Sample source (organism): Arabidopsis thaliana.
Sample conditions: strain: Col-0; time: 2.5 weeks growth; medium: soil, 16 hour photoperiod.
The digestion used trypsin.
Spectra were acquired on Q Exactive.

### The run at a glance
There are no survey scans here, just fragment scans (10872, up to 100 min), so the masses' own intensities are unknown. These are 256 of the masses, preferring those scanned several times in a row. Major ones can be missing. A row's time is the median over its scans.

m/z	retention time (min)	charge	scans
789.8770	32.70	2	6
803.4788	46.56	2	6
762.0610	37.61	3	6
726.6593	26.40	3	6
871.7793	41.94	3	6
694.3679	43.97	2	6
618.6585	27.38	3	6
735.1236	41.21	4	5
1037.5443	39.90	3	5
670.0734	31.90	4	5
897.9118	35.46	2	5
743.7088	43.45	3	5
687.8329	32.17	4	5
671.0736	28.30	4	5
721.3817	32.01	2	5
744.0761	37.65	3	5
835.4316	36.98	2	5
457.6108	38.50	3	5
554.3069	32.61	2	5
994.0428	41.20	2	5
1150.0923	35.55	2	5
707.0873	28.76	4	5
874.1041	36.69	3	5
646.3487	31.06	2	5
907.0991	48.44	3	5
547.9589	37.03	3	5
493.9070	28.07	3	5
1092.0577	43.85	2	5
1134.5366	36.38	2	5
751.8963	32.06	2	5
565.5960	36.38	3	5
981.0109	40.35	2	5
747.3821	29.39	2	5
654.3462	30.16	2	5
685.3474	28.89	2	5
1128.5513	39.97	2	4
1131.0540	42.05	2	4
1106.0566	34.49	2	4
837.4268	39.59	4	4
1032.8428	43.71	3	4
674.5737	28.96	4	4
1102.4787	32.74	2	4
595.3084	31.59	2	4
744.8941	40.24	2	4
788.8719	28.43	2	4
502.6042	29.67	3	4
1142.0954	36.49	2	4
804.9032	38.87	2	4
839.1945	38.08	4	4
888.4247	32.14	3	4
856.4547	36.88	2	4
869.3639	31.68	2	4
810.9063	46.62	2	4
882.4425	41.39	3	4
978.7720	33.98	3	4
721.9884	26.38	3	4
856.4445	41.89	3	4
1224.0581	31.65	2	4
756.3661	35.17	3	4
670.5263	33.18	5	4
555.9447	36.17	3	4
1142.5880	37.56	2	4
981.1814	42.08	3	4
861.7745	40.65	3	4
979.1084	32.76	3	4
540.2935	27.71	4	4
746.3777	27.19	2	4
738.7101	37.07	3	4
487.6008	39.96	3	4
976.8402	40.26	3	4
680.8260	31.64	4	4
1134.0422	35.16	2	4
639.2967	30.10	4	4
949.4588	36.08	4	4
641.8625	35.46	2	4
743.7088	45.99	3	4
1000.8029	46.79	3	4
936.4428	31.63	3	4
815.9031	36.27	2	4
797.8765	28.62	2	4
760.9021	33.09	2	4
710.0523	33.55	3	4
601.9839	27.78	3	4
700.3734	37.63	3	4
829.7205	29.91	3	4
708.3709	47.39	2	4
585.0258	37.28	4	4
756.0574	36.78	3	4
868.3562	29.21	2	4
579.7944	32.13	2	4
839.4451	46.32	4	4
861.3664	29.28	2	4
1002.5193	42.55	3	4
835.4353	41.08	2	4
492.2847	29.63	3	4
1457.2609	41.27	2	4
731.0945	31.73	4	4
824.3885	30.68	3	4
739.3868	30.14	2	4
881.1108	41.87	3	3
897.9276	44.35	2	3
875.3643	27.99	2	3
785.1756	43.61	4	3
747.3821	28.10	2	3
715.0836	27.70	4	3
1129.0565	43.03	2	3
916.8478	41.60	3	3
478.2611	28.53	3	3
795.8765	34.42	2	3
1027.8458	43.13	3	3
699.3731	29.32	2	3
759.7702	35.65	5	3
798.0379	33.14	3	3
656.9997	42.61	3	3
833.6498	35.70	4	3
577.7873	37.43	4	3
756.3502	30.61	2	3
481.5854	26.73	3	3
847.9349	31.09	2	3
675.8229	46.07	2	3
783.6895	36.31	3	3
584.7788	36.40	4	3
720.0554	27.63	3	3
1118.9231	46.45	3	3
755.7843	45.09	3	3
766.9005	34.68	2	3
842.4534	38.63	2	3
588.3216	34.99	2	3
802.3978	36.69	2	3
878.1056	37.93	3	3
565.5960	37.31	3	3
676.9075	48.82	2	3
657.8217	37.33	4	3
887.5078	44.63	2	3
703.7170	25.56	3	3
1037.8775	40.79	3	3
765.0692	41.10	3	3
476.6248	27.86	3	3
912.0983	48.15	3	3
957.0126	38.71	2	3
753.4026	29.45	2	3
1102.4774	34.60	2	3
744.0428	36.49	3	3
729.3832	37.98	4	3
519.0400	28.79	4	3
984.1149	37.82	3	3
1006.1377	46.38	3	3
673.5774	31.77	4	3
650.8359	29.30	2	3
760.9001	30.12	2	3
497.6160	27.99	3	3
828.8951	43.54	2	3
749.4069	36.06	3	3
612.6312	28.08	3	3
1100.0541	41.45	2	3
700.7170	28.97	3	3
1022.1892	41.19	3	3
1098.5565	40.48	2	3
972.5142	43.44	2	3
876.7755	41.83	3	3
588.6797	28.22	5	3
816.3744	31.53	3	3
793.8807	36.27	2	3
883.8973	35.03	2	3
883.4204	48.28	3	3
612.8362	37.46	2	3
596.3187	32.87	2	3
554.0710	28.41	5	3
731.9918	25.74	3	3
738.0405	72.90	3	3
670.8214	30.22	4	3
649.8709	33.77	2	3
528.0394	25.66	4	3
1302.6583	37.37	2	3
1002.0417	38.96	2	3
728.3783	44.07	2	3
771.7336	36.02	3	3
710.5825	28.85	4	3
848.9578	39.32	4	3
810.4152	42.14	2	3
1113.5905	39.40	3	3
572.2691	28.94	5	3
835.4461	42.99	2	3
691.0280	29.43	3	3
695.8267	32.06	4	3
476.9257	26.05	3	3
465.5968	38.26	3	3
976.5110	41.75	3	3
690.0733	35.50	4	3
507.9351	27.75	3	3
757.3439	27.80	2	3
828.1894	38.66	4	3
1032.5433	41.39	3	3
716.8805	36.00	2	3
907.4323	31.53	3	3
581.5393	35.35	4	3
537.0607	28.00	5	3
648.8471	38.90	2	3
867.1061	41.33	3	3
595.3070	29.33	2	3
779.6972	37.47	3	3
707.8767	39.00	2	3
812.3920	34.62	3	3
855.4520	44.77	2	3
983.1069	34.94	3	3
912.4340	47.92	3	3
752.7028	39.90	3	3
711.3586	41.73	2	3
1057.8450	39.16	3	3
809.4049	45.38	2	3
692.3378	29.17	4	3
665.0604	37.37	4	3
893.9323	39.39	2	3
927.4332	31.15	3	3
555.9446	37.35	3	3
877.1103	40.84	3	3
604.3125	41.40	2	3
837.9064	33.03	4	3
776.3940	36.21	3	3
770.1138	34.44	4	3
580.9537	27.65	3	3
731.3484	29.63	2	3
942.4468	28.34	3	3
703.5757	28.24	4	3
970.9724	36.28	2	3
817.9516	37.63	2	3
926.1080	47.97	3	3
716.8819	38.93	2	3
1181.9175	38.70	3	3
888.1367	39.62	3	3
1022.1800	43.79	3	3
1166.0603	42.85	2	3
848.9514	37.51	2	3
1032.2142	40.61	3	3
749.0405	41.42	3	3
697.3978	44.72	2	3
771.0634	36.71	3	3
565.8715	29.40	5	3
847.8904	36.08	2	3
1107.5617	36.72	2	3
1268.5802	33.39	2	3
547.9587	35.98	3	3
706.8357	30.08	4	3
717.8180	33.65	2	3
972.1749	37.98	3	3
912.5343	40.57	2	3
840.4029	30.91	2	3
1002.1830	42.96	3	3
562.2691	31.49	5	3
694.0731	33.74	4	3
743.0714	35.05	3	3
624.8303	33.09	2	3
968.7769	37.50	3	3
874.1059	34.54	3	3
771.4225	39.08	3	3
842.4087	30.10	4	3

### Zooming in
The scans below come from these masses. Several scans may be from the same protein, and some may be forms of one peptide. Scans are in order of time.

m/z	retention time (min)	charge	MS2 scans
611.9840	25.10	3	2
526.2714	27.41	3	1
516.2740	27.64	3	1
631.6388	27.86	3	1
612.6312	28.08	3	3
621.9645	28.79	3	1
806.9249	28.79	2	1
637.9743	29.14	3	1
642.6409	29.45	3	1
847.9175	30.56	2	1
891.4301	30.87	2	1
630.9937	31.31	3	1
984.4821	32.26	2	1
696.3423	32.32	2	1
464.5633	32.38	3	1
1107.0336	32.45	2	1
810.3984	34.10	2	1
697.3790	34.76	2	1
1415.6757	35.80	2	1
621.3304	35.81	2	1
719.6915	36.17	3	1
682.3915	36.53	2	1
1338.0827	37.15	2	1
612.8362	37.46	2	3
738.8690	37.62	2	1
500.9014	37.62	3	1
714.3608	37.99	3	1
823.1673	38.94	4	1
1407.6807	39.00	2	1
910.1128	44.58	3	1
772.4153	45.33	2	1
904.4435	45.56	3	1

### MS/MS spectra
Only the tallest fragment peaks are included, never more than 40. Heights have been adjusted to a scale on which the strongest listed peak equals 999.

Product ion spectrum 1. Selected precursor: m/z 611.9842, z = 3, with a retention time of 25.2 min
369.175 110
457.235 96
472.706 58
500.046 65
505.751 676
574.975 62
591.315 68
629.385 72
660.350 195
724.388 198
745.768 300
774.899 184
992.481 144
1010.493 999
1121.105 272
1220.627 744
Peak identities: 1010.49 [y9+], 505.75 [y9++], 1220.63 [y11+ +PI], 660.35 [y12++ +V], 724.39 [y14++ +GA], 774.90 [y15++ +T], 992.48 [y9-H2O+], 369.18 [b4-H2O+]
Call: EGVTGAVPIPHADEGKEK, 0.90
From: Probable bifunctional methylthioribulose-1-phosphate dehydratase/enolase-phosphatase E1 (At5g53850, Q9FN41)

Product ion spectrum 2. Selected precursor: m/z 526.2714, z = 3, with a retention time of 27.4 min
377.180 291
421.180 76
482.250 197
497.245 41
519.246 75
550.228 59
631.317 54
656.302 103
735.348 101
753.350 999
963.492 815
Compared with scan 1, the neutral mass is about 257.14 Da lighter. Shifted by that mass, divided by the ion's charge: that scan's y9+ to 753.35 (y7+ here), y9++ to 377.18 (y7++ here), y11+ to 963.49 (y9+ here).
Peak identities: 519.25 [y5+], 656.30 [y6+ +H], 753.35 [y7+ +P], 377.18 [y7++], 963.49 [y9+ +PI], 482.25 [y9++], 735.35 [y7-H2O+], 550.23 [int. PHADE], 631.32 [int. PIPHAD]
Call: EGVTGAVPIPHADEGK, 0.90
From: Probable bifunctional methylthioribulose-1-phosphate dehydratase/enolase-phosphatase E1 (At5g53850, Q9FN41)

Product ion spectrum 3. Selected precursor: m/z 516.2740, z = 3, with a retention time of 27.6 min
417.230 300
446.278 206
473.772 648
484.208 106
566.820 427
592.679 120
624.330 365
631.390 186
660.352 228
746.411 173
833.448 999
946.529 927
Peak identities: 446.28 [y4+], 631.39 [y5+ +K(cam)], 746.41 [y6+ +D], 833.45 [y7+ +S], 417.23 [y7++], 946.53 [y8+ +L], 473.77 [y8++], 566.82 [y10++ +SV], 624.33 [y11++ +D], 484.21 [b5-H2O+]
Call: EVADSVLSDK(cam)SALR, 0.75
From: PsbP domain-containing protein 5, chloroplastic (PPD5, P82715), if the peptide is right

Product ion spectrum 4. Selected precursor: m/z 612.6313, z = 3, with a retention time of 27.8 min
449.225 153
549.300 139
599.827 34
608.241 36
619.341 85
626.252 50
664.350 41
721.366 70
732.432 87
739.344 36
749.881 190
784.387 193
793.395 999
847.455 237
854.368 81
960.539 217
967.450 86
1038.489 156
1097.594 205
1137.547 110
Peak identities: 619.34 [y7+], 732.43 [y8+ +L], 847.46 [y9+ +D], 960.54 [y10+ +L], 1097.59 [y11+ +H], 549.30 [y11++], 599.83 [y12++ +T], 664.35 [y13++ +E], 721.37 [y14++ +N], 749.88 [y15++ +G], 793.40 [y16++ +S], 784.39 [y16-H2O++]
Call: SYSGNETHLDLAVASGSK, 0.99
From: Uncharacterized methyltransferase At1g78140, chloroplastic (At1g78140, Q8LBV4)

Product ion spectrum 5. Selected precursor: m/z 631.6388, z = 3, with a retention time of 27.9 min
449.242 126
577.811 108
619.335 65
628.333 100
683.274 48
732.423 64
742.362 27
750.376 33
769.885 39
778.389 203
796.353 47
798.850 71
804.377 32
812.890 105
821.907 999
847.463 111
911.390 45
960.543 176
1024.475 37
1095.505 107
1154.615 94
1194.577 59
Relative to scan 4, the neutral mass is about 57.02 Da heavier. The peaks in common include that scan's y7+, y8+, y9+ and y10+. Shifted by that mass, divided by the ion's charge: scan 4's y11+ to 1154.62, y11++ to 577.81, y12++ to 628.33, y15++ to 778.39, y16++ to 821.91.
Peak identities: 449.24 [y5+], 619.34 [y7+ +AV], 732.42 [y8+ +L], 847.46 [y9+ +D], 960.54 [y10+ +L], 1154.62 [y11+ +H(cam)], 577.81 [y11++], 628.33 [y12++ +T], 778.39 [y15++ +GNE], 821.91 [y16++ +S], 769.89 [y15-NH3++], 812.89 [y16-H2O++]
Call: SYSGNETH(cam)LDLAVASGSK, 0.90
From: Uncharacterized methyltransferase At1g78140, chloroplastic (At1g78140, Q8LBV4)

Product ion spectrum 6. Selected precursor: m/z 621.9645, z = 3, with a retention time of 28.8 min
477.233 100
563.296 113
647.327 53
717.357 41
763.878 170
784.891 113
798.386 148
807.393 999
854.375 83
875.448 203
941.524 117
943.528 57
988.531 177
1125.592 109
Peak identities: 477.23 [y5+], 875.45 [y9+], 988.53 [y10+ +L], 1125.59 [y11+ +H], 563.30 [y11++], 763.88 [y15++], 807.39 [y16++ +S], 798.39 [y16-H2O++]
Call: SYSGNETHLDLAVAS(fo)GSK, 0.20; or SYSGNETHLDLAVASGS(fo)K, 0.20
Too few site-determining ions to place the modification firmly.
From: Uncharacterized methyltransferase At1g78140, chloroplastic (At1g78140, Q8LBV4), if the peptide is right

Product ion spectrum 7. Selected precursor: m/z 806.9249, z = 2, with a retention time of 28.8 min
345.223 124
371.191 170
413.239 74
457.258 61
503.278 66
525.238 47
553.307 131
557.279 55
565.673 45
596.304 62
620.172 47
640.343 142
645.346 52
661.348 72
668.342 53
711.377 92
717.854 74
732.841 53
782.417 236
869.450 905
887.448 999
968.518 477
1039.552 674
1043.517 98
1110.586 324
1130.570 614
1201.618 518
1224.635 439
Peak identities: 553.31 [y5+], 640.34 [y6+ +S], 711.38 [y7+ +A], 782.42 [y8+ +A], 869.45 [y9+ +S], 968.52 [y10+ +V], 1039.55 [y11+ +A], 1110.59 [y12+ +A], 1224.64 [y13+ +N], 668.34 [y14-NH3++], 557.28 [b5-NH3+], 1043.52 [b11-NH3+]
Call: FLQNAAVSAASPSPPR, 0.99
From: Triphosphate tunnel metalloenzyme 3 (TTM3, Q9SIY3)

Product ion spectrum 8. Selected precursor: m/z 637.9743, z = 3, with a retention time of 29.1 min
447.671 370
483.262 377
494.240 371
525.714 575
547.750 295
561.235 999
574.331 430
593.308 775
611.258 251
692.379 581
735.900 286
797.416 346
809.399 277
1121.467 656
Peak identities: 494.24 [y4+], 593.31 [y5+ +V], 692.38 [y6+ +V], 447.67 [b7++], 525.71 [b9++ +VG], 1121.47 [b10+ +A], 561.24 [b10++]
Call: LM(ox)EHDHDVGAVVVGFDR, 0.75; or LMEH(ox)DHDVGAVVVGFDR, 0.10; or LMEHDH(ox)DVGAVVVGFDR, 0.10
Too few site-determining ions to place the modification firmly.
From: Phosphoglycolate phosphatase 1B, chloroplastic (PGLP1B, P0DKC4) (or a close relative)

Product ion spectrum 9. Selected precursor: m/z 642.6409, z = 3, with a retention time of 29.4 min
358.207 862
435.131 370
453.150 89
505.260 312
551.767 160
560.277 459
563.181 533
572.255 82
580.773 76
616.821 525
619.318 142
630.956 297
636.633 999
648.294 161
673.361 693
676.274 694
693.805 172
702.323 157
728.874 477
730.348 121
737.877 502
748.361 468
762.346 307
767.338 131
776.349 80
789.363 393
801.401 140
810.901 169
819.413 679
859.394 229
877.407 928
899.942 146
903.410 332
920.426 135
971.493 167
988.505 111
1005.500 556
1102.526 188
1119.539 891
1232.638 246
Peak identities: 358.21 [y3+ +PNK], 619.32 [y5+ +NF], 748.36 [y6+ +E], 877.41 [y7+ +E], 1005.50 [y8+ +K], 1119.54 [y9+ +N], 560.28 [y9++], 1232.64 [y10+ +L], 616.82 [y10++], 673.36 [y11++ +L], 737.88 [y12++ +E], 819.41 [y13++ +Y], 730.35 [y6-H2O+], 859.39 [y7-H2O+], 1102.53 [y9-NH3+], 551.77 [y9-NH3++], 728.87 [y12-H2O++], 810.90 [y13-NH3++], 435.13 [b3-NH3+], 563.18 [b4-H2O+], 676.27 [b5-H2O+], 789.36 [b6-H2O+], 903.41 [b7-H2O+], 580.77 [b9-H2O++], 702.32 [b11-H2O++], 776.35 [b12-NH3++], 636.63 [p-H2O+++]
Call: QC(cam)YELLNKEENFPNK, 0.99
From: Uncharacterized methyltransferase At1g78140, chloroplastic (At1g78140, Q8LBV4)

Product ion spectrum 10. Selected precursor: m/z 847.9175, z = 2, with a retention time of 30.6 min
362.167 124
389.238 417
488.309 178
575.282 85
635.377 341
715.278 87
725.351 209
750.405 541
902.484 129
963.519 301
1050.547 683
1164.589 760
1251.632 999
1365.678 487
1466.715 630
Peak identities: 389.24 [y3+ +IEK], 488.31 [y4+ +V], 635.38 [y5+ +F], 750.41 [y6+ +D], 963.52 [y8+ +NV], 1050.55 [y9+ +S], 1164.59 [y10+ +N], 1251.63 [y11+ +S], 1365.68 [y12+ +N], 1466.72 [y13+ +T], 725.35 [y13-NH3++]
Call: VETNSNSNVDFVIEK, 0.99
From: Uncharacterized methyltransferase At1g78140, chloroplastic (At1g78140, Q8LBV4)

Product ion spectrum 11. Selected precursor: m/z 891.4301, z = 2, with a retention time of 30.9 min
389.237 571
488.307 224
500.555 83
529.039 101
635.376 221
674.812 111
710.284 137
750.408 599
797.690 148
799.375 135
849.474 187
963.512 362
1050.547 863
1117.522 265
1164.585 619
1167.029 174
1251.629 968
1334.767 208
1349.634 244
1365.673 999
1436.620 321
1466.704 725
Compared with scan 10, the neutral mass is about 87.03 Da heavier. The peaks in common include scan 10's y5+, y6+, y8+, y9+, y10+, y11+, y12+ and y13+.
Peak identities: 389.24 [y3+ +IEK], 488.31 [y4+ +V], 635.38 [y5+ +F], 750.41 [y6+ +D], 849.47 [y7+ +V], 963.51 [y8+ +N], 1050.55 [y9+ +S], 1164.59 [y10+ +N], 1251.63 [y11+ +S], 1365.67 [y12+ +N], 1466.70 [y13+ +T], 674.81 [y12-NH3++]
Call: SVETNSNSNVDFVIEK, 0.99
From: Uncharacterized methyltransferase At1g78140, chloroplastic (At1g78140, Q8LBV4)

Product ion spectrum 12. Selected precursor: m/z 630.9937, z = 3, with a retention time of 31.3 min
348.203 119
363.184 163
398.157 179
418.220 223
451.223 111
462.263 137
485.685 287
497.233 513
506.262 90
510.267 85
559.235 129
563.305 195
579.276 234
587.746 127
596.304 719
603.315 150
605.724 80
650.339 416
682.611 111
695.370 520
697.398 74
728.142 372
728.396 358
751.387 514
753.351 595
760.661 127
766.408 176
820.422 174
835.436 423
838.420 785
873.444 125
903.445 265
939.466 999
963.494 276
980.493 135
Peak identities: 363.18 [y3+ +ESK], 462.26 [y4+ +V], 563.31 [y5+ +T], 650.34 [y6+ +S], 751.39 [y7+ +T], 838.42 [y8+ +S], 939.47 [y9+ +T], 497.23 [b5+], 596.30 [b6+ +V], 695.37 [b7+ +V], 766.41 [b8+ +A], 579.28 [b6-NH3+], 835.44 [b9-H2O+]
Call: NPDAVVVASVTSTSTVESK, 0.99
From: Uncharacterized protein At4g13200, chloroplastic (At4g13200, Q8LDV3)

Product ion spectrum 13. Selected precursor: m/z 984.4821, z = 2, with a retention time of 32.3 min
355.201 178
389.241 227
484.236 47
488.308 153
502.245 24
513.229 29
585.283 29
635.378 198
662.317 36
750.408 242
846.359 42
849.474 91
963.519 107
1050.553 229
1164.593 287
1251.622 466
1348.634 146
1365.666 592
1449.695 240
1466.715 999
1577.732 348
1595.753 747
Relative to scan 11, the neutral mass is about 186.10 Da heavier. Recurring here: that scan's y6+, y7+, y8+, y9+, y10+, y11+, y12+ and y13+.
Peak identities: 389.24 [y3+ +IEK], 488.31 [y4+ +V], 635.38 [y5+ +F], 750.41 [y6+ +D], 849.47 [y7+ +V], 963.52 [y8+ +N], 1050.55 [y9+ +S], 1164.59 [y10+ +N], 1251.62 [y11+ +S], 1365.67 [y12+ +N], 1466.72 [y13+ +T], 1595.75 [y14+ +E], 1348.63 [y12-NH3+], 1449.70 [y13-NH3+], 1577.73 [y14-H2O+], 355.20 [b4-H2O+], 484.24 [b5-H2O+], 585.28 [b6-H2O+]
Call: SVSVETNSNSNVDFVIEK, 0.99
From: Uncharacterized methyltransferase At1g78140, chloroplastic (At1g78140, Q8LBV4)

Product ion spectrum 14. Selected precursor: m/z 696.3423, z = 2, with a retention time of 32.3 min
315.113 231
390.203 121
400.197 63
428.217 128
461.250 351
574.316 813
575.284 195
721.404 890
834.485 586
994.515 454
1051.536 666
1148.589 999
Peak identities: 461.25 [y4+], 721.40 [y6+ +FI], 834.49 [y7+ +L], 994.52 [y8+ +C(cam)], 1051.54 [y9+ +G], 1148.59 [y10+ +P], 315.11 [int. PGC(cam)]
Call: ENPGC(cam)LFIATNR, 0.99
From: Phosphoglycolate phosphatase 1B, chloroplastic (PGLP1B, P0DKC4) (or a close relative)

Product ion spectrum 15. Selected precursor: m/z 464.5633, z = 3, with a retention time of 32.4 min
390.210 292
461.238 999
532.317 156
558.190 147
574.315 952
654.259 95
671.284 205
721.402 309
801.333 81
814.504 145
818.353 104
Peak identities: 390.21 [y3+ +TNR], 721.40 [y6+ +FIA], 671.28 [b6+], 818.35 [b7+ +F], 654.26 [b6-NH3+], 801.33 [b7-NH3+]
Call: ENPGC(cam)LFIATNR, 0.90
From: Phosphoglycolate phosphatase 1B, chloroplastic (PGLP1B, P0DKC4) (or a close relative)

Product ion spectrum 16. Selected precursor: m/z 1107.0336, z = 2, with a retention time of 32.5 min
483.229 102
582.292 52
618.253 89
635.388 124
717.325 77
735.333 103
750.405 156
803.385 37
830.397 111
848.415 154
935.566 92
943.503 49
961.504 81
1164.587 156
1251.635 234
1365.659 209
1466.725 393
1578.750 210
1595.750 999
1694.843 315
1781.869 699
Compared with scan 13, the neutral mass is about 245.10 Da heavier. Recurring here: that scan's y5+, y6+, y10+, y11+, y12+, y13+ and y14+.
Peak identities: 635.39 [y5+], 750.41 [y6+ +D], 1164.59 [y10+], 1251.64 [y11+ +S], 1365.66 [y12+ +N], 1466.73 [y13+ +T], 1595.75 [y14+ +E], 1694.84 [y15+ +V], 1781.87 [y16+ +S], 848.42 [b9+], 1578.75 [y14-NH3+], 830.40 [b9-H2O+]
Call: SSASVSVETNSNSNVDFVIEK, 0.90
From: Uncharacterized methyltransferase At1g78140, chloroplastic (At1g78140, Q8LBV4)

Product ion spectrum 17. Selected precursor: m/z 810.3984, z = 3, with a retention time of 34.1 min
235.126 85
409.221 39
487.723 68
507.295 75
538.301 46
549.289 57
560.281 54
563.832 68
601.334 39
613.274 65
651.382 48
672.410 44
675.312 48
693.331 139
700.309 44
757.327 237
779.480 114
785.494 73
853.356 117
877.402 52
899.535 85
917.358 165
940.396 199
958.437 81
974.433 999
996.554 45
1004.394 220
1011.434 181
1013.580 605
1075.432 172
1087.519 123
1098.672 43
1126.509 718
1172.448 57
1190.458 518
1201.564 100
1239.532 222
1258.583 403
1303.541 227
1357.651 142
Peak identities: 409.22 [y3+ +FSR], 613.27 [y5+ +GM(ox)], 700.31 [y6+ +S], 757.33 [y7+ +G], 917.36 [y8+ +C(cam)], 1004.39 [y9+ +S], 1075.43 [y10+ +A], 1190.46 [y11+ +D], 1303.54 [y12+ +I], 672.41 [b6+], 785.49 [b7+ +L], 899.54 [b9+ +GG], 1013.58 [b10+ +N], 507.30 [b10++], 563.83 [b11++ +I], 693.33 [y7-CH4SO+], 940.40 [y9-CH4SO+], 1011.43 [y10-CH4SO+], 1172.45 [y11-H2O+], 996.55 [b10-NH3+], 538.30 [int. PVLGGN]
Call: AYLKPVLGGNIIDASC(cam)GSGM(ox)FSR, 0.90
From: Uncharacterized methyltransferase At1g78140, chloroplastic (At1g78140, Q8LBV4)

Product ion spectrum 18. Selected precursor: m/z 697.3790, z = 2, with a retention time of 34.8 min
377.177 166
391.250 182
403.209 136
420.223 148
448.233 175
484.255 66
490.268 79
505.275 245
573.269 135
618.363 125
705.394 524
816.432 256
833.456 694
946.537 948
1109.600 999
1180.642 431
Peak identities: 505.28 [y4+], 618.36 [y5+ +I], 705.39 [y6+ +S], 833.46 [y7+ +Q], 946.54 [y8+ +L], 1109.60 [y9+ +Y], 1180.64 [y10+ +A], 816.43 [y7-NH3+]
Call: AAAAYLQSINFPK, 0.99
From: Phosphoglycolate phosphatase 1B, chloroplastic (PGLP1B, P0DKC4) (or a close relative)

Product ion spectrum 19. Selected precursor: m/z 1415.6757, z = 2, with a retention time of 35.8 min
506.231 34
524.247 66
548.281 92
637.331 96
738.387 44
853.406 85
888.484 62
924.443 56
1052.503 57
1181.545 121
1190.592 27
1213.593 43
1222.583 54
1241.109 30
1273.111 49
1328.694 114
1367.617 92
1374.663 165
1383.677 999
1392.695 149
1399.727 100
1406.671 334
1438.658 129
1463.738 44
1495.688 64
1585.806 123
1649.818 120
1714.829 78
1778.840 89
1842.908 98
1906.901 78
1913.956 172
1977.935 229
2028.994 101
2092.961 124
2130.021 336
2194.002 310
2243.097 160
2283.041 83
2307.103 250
Peak identities: 548.28 [y5+], 888.48 [y9+], 1392.70 [y15+], 1463.74 [y16+ +A], 1649.82 [y17+ +W], 1778.84 [y18+ +E], 1906.90 [y19+ +Q], 1977.94 [y20+ +A], 2092.96 [y21+ +D], 2194.00 [y22+ +T], 2307.10 [y23+ +L], 1222.58 [y24++ +H], 1273.11 [y25++ +T], 524.25 [b5+], 637.33 [b6+ +L], 738.39 [b7+ +T], 853.41 [b8+ +D], 924.44 [b9+ +A], 1052.50 [b10+ +Q], 1181.55 [b11+ +E], 1367.62 [b12+ +W], 1438.66 [b13+ +A], 1495.69 [b14+ +G], 2283.04 [b23+], 1328.69 [y15-CH4SO+], 1374.66 [y15-H2O+], 1399.73 [y16-CH4SO+], 1585.81 [y17-CH4SO+], 1842.91 [y19-CH4SO+], 1913.96 [y20-CH4SO+], 2130.02 [y22-CH4SO+], 2243.10 [y23-CH4SO+], 1190.59 [y24-CH4SO++], 1213.59 [y24-H2O++], 1241.11 [y25-CH4SO++], 506.23 [b5-H2O+], 1383.68 [p-CH4SO++], 1406.67 [p-H2O++]
Call: DAVTHLTDAQEWAGGGSM(ox)VGALVGSTQR, 0.99
From: Phosphoglycolate phosphatase 1B, chloroplastic (PGLP1B, P0DKC4) (or a close relative)

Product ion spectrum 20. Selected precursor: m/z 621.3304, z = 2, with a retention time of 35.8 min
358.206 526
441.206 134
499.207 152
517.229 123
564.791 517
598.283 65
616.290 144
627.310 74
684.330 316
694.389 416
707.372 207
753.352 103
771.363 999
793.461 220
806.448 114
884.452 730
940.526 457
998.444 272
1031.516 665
Peak identities: 441.21 [y4+], 627.31 [y6+ +SV], 684.33 [y7+ +G], 771.36 [y8+ +S], 884.45 [y9+ +L], 1031.52 [y10+ +F], 564.79 [y11++ +P], 358.21 [b3+ +LPF], 753.35 [y8-H2O+]
Call: LPFLSGSVDAVH, 0.99
From: Uncharacterized methyltransferase At1g78140, chloroplastic (At1g78140, Q8LBV4)

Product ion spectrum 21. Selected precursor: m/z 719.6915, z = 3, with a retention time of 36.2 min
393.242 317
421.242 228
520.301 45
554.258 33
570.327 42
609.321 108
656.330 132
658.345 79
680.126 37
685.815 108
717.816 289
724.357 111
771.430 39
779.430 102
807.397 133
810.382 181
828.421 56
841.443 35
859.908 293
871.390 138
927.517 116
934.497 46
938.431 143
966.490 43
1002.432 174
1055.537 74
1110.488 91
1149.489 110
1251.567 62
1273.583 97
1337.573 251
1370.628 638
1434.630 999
Peak identities: 609.32 [y5+], 724.36 [y6+ +D], 871.39 [y7+ +M(ox)], 1002.43 [y8+ +M], 1149.49 [y9+ +F], 1337.57 [y11+ +ST], 1434.63 [y12+ +P], 717.82 [y12++], 810.38 [y14++ +GK], 859.91 [y15++ +V], 938.43 [y8-CH4SO+], 1273.58 [y11-CH4SO+], 1370.63 [y12-CH4SO+], 685.82 [y12-CH4SO++], 421.24 [b4-H2O+]
Call: EPLVVGKPSTFMM(ox)DYLADK, 0.95
From: Phosphoglycolate phosphatase 1B, chloroplastic (PGLP1B, P0DKC4) (or a close relative)

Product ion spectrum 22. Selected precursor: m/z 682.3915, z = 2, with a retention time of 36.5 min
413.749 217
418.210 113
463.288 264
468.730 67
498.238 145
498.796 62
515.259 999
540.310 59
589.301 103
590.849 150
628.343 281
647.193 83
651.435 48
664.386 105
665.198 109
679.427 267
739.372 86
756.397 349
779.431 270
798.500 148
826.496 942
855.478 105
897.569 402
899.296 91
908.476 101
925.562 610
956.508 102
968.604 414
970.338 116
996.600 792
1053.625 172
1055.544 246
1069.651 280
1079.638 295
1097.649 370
Peak identities: 679.43 [b7+], 826.50 [b8+ +F], 413.75 [b8++], 925.56 [b9+ +V], 463.29 [b9++], 996.60 [b10+ +A], 1097.65 [b11+ +T], 1079.64 [b11-H2O+], 590.85 [b12-H2O++], 651.44 [a7+], 798.50 [a8+], 897.57 [a9+], 968.60 [a10+], 1069.65 [a11+]
Call: VLRPGGVFVATTF, 0.85
From: Uncharacterized methyltransferase At1g78140, chloroplastic (At1g78140, Q8LBV4)

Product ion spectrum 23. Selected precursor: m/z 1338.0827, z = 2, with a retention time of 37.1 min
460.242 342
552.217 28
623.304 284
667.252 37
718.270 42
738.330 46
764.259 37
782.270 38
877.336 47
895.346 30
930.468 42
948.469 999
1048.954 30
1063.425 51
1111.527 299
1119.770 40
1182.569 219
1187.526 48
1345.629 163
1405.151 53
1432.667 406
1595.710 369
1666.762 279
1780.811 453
Peak identities: 460.24 [y4+], 623.30 [y5+ +Y], 738.33 [y6+ +D], 948.47 [y8+ +PL], 1111.53 [y9+ +Y], 1182.57 [y10+ +A], 1345.63 [y11+ +Y], 1432.67 [y12+ +S], 1595.71 [y13+ +Y], 1666.76 [y14+ +A], 1780.81 [y15+ +N], 552.22 [b5+], 782.27 [b7+ +DD], 895.35 [b8+ +I], 930.47 [y8-H2O+], 718.27 [b7-CH4SO+], 764.26 [b7-H2O+], 877.34 [b8-H2O+]
Call: M(ox)GTM(ox)VDDINAYSYAYPLDYPSEK, 0.99
From: PsbP domain-containing protein 5, chloroplastic (PPD5, P82715)

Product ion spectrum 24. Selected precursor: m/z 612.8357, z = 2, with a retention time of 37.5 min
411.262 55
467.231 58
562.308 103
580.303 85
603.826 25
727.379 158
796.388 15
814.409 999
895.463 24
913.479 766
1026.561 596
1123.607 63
Peak identities: 467.23 [y3+ +YER], 580.30 [y4+ +L], 727.38 [y5+ +F], 814.41 [y6+ +S], 913.48 [y7+ +V], 1026.56 [y8+ +L], 1123.61 [y9+ +P], 562.31 [y9++], 411.26 [b4+], 796.39 [y6-H2O+], 895.46 [y7-H2O+], 603.83 [p-H2O++]
Call: TPLVSFLYER, 0.99
From: Uncharacterized methyltransferase At1g78140, chloroplastic (At1g78140, Q8LBV4)

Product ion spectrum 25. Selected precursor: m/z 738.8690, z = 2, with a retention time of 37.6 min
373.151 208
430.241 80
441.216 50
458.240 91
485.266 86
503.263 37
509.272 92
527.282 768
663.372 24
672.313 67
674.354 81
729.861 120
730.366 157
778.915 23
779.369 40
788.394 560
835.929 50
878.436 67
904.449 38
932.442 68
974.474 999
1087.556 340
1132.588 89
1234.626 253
Peak identities: 527.28 [y5+], 674.35 [y6+ +F], 788.39 [y8+ +GG], 974.47 [y9+ +W], 1087.56 [y10+ +I], 1234.63 [y11+ +F], 503.26 [b4+], 509.27 [y5-H2O+], 373.15 [b3-NH3+], 672.31 [b5-NH3+], 932.44 [b8-H2O+], 729.86 [p-H2O++], 730.37 [p-H2O++ M+1]
Call: QNFIWGGFPGPEK, 0.99
From: Uncharacterized methyltransferase At1g78140, chloroplastic (At1g78140, Q8LBV4)

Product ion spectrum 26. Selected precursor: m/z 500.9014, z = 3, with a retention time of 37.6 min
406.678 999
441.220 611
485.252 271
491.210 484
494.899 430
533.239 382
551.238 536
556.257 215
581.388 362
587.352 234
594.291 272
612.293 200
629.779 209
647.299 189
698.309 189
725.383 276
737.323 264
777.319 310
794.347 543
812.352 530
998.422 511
Peak identities: 551.24 [y5+], 698.31 [y6+ +F], 812.35 [y8+ +GG], 406.68 [y8++], 998.42 [y9+ +W], 556.26 [y10++ +I], 533.24 [y5-H2O+], 737.32 [y7-H2O+], 794.35 [y8-H2O+], 491.21 [y9-NH3++], 485.25 [b4-H2O+], 494.90 [p-H2O+++]
Call: QNFIWGGFPGPEK with an aluminium ion in place of three protons (+23.958 Da); the site is not settled, 0.40
From: Uncharacterized methyltransferase At1g78140, chloroplastic (At1g78140, Q8LBV4), if the peptide is right

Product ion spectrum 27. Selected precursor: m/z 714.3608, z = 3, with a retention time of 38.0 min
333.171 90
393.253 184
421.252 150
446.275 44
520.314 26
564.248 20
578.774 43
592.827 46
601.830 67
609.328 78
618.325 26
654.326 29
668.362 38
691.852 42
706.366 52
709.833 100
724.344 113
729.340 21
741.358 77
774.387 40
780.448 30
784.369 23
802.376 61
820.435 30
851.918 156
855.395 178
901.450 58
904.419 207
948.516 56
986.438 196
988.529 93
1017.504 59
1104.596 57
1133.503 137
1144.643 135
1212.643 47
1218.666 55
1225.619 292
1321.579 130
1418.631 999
Against scan 21, this peptide measures about 15.99 Da lighter. The peaks in common include that scan's y5+ and y6+. Shifted by that mass: scan 21's y7+ to 855.40, y8+ to 986.44, y9+ to 1133.50, y11+ to 1321.58, y12+ to 1418.63.
Peak identities: 333.17 [y3+ +ADK], 609.33 [y5+ +YL], 724.34 [y6+ +D], 855.40 [y7+ +M], 986.44 [y8+ +M], 1133.50 [y9+ +F], 1321.58 [y11+ +ST], 1418.63 [y12+ +P], 709.83 [y12++], 802.38 [y14++ +GK], 851.92 [y15++ +V], 901.45 [y16++ +V], 421.25 [b4-H2O+], 520.31 [b5-H2O+], 564.25 [int. PSTFM]
Call: EPLVVGKPSTFMMDYLADK, 0.99
From: Phosphoglycolate phosphatase 1B, chloroplastic (PGLP1B, P0DKC4) (or a close relative)

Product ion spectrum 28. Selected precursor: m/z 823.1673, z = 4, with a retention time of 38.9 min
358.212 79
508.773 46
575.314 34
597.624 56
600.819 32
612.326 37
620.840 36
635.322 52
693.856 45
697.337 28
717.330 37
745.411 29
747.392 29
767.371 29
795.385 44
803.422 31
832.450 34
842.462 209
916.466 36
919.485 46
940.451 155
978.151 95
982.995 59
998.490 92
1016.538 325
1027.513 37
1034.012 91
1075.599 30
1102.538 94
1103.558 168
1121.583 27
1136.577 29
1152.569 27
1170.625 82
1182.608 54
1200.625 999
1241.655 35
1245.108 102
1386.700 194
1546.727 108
Peak identities: 575.31 [y5+], 745.41 [y7+ +AV], 832.45 [y8+ +S], 919.49 [y9+ +S], 1016.54 [y10+ +P], 508.77 [y10++], 1103.56 [y11+ +S], 1200.63 [y12+ +P], 600.82 [y12++], 1386.70 [y13+ +W], 693.86 [y13++], 1546.73 [y14+ +C(cam)], 998.49 [y19++], 1034.01 [y20++ +A], 1102.54 [y21++ +H], 1245.11 [y24++ +DAV], 940.45 [y28+++], 978.15 [y29+++ +L], 358.21 [b3+ +LPF], 916.47 [b9+], 612.33 [b12++ +AVH], 747.39 [b16++], 635.32 [b19+++ +LHC(cam)], 1182.61 [y12-H2O+]
Call: LPFLSGSVDAVHAGAALHC(cam)WPSPSSAVAEISR, 0.99
From: Uncharacterized methyltransferase At1g78140, chloroplastic (At1g78140, Q8LBV4)

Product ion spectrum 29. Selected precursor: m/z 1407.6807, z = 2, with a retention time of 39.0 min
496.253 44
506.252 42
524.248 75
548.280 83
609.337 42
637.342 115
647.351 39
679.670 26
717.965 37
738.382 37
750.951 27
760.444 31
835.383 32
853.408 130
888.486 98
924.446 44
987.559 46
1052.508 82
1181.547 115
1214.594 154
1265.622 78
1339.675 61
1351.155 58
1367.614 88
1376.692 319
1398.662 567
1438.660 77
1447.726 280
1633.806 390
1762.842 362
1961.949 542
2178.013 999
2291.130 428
Against scan 19, the neutral mass is about 15.99 Da lighter. Shared peaks include scan 19's b8+, b9+, b10+, b11+, b12+, b13+, y5+ and y9+. Shifted by that mass: that scan's y15+ to 1376.69, y16+ to 1447.73, y17+ to 1633.81, y18+ to 1762.84, y20+ to 1961.95.
Peak identities: 548.28 [y5+], 647.35 [y6+ +V], 760.44 [y7+ +L], 888.49 [y9+ +GA], 987.56 [y10+ +V], 1376.69 [y15+], 1447.73 [y16+ +A], 1633.81 [y17+ +W], 1762.84 [y18+ +E], 1961.95 [y20+ +AQ], 2178.01 [y22+ +TD], 2291.13 [y23+ +L], 1214.59 [y24++ +H], 524.25 [b5+], 637.34 [b6+ +L], 738.38 [b7+ +T], 853.41 [b8+ +D], 924.45 [b9+ +A], 1052.51 [b10+ +Q], 1181.55 [b11+ +E], 1367.61 [b12+ +W], 1438.66 [b13+ +A], 835.38 [b8-H2O+], 496.25 [a5+], 609.34 [a6+], 1398.66 [p-H2O++]
Call: DAVTHLTDAQEWAGGGSMVGALVGSTQR, 0.99
From: Phosphoglycolate phosphatase 1B, chloroplastic (PGLP1B, P0DKC4) (or a close relative)

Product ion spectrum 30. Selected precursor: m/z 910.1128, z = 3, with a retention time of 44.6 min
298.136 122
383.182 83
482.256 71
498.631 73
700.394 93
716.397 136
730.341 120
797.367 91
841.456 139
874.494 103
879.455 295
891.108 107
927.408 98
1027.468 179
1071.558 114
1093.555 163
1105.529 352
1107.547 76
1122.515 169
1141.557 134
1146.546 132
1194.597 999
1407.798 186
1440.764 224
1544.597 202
Peak identities: 716.40 [y7+], 879.46 [y8+ +Y], 1093.56 [y10+ +DV], 1194.60 [y11+ +T], 1440.76 [y13+ +FV], 1027.47 [b10+], 1105.53 [y20-H2O++], 482.26 [b5-H2O+], 1122.52 [b11-H2O+]
Call: ETLGVDDPAEIM(ox)FVTDVYQEAVAAK with an M+1 precursor, 0.90
From: Probable bifunctional methylthioribulose-1-phosphate dehydratase/enolase-phosphatase E1 (At5g53850, Q9FN41)

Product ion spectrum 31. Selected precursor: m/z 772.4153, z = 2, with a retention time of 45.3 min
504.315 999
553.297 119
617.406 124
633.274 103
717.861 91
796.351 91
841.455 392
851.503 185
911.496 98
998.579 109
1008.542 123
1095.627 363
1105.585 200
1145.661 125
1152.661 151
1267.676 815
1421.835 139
Peak identities: 504.32 [y4+], 617.41 [y5+ +I], 851.50 [y7+ +SF], 998.58 [y8+ +F], 1095.63 [y9+ +P], 1152.66 [y10+ +G], 1267.68 [y11+ +D]
Call: IYDGPFSFIPFLK, 0.99
From: Uncharacterized methyltransferase At1g78140, chloroplastic (At1g78140, Q8LBV4)

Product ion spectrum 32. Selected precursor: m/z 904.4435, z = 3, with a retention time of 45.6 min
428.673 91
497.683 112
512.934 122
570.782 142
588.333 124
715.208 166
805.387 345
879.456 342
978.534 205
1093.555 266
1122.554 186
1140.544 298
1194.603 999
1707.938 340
Peak identities: 588.33 [y6+], 879.46 [y8+ +YQ], 978.53 [y9+ +V], 1093.56 [y10+ +D], 1194.60 [y11+ +T], 1140.54 [b11+]
Call: ETLGVDDPAEIMFVTDVYQEAVAAK, 0.90
From: Probable bifunctional methylthioribulose-1-phosphate dehydratase/enolase-phosphatase E1 (At5g53850, Q9FN41)

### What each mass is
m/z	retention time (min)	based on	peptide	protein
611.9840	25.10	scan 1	EGVTGAVPIPHADEGKEK	At5g53850
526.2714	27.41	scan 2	EGVTGAVPIPHADEGK	At5g53850
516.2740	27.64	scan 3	EVADSVLSDK(cam)SALR (uncertain)	PPD5, if the peptide is right
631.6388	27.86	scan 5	SYSGNETH(cam)LDLAVASGSK	At1g78140
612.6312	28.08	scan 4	SYSGNETHLDLAVASGSK	At1g78140
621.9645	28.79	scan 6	SYSGNETHLDLAVAS(fo)GSK (only a guess)	At1g78140, if the peptide is right
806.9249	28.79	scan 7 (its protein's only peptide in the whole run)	FLQNAAVSAASPSPPR	TTM3 (rests on one peptide)
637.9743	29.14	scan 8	LM(ox)EHDHDVGAVVVGFDR (site uncertain)	PGLP1B (or a close relative)
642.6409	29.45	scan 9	QC(cam)YELLNKEENFPNK	At1g78140
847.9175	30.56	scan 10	VETNSNSNVDFVIEK	At1g78140
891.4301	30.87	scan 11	SVETNSNSNVDFVIEK	At1g78140
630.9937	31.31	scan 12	NPDAVVVASVTSTSTVESK	At4g13200
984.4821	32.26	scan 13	SVSVETNSNSNVDFVIEK	At1g78140
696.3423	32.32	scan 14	ENPGC(cam)LFIATNR	PGLP1B (or a close relative)
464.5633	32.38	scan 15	ENPGC(cam)LFIATNR	PGLP1B (or a close relative)
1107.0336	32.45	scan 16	SSASVSVETNSNSNVDFVIEK	At1g78140
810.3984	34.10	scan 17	AYLKPVLGGNIIDASC(cam)GSGM(ox)FSR	At1g78140
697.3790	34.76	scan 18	AAAAYLQSINFPK	PGLP1B (or a close relative)
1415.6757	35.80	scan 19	DAVTHLTDAQEWAGGGSM(ox)VGALVGSTQR	PGLP1B (or a close relative)
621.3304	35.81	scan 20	LPFLSGSVDAVH	At1g78140
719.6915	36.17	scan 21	EPLVVGKPSTFMM(ox)DYLADK	PGLP1B (or a close relative)
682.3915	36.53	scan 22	VLRPGGVFVATTF	At1g78140
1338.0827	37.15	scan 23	M(ox)GTM(ox)VDDINAYSYAYPLDYPSEK	PPD5
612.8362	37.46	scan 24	TPLVSFLYER	At1g78140
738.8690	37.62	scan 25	QNFIWGGFPGPEK	At1g78140
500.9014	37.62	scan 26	QNFIWGGFPGPEK with an aluminium ion in place of three protons (+23.958 Da); the site is not settled (only a guess)	At1g78140, if the peptide is right
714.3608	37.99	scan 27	EPLVVGKPSTFMMDYLADK	PGLP1B (or a close relative)
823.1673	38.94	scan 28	LPFLSGSVDAVHAGAALHC(cam)WPSPSSAVAEISR	At1g78140
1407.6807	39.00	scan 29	DAVTHLTDAQEWAGGGSMVGALVGSTQR	PGLP1B (or a close relative)
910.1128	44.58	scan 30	ETLGVDDPAEIM(ox)FVTDVYQEAVAAK with an M+1 precursor	At5g53850
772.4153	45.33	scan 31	IYDGPFSFIPFLK	At1g78140
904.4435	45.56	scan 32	ETLGVDDPAEIMFVTDVYQEAVAAK	At5g53850

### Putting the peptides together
- Scans 1, 2, 30 and 32: 3 peptides of Probable bifunctional methylthioribulose-1-phosphate dehydratase/enolase-phosphatase E1 (At5g53850, Q9FN41). These scans cover residues 324-341 and 451-475 of its 507 residues.
- Scans 4, 5, 9, 10, 11, 13, 16, 17, 20, 22, 24, 25, 28 and 31: 13 peptides of Uncharacterized methyltransferase At1g78140, chloroplastic (At1g78140, Q8LBV4). These scans cover residues 45-65, 112-129, 144-153, 157-169, 176-198, 221-235 and 248-305 of its 355 residues. Scans 6 and 26 may belong here too.
- Scans 8, 14, 15, 18, 19, 21, 27 and 29: 5 peptides of Phosphoglycolate phosphatase 1B, chloroplastic (PGLP1B, P0DKC4). These scans cover residues 150-162, 203-219 and 235-293 of its 362 residues. Each could also come from a close relative.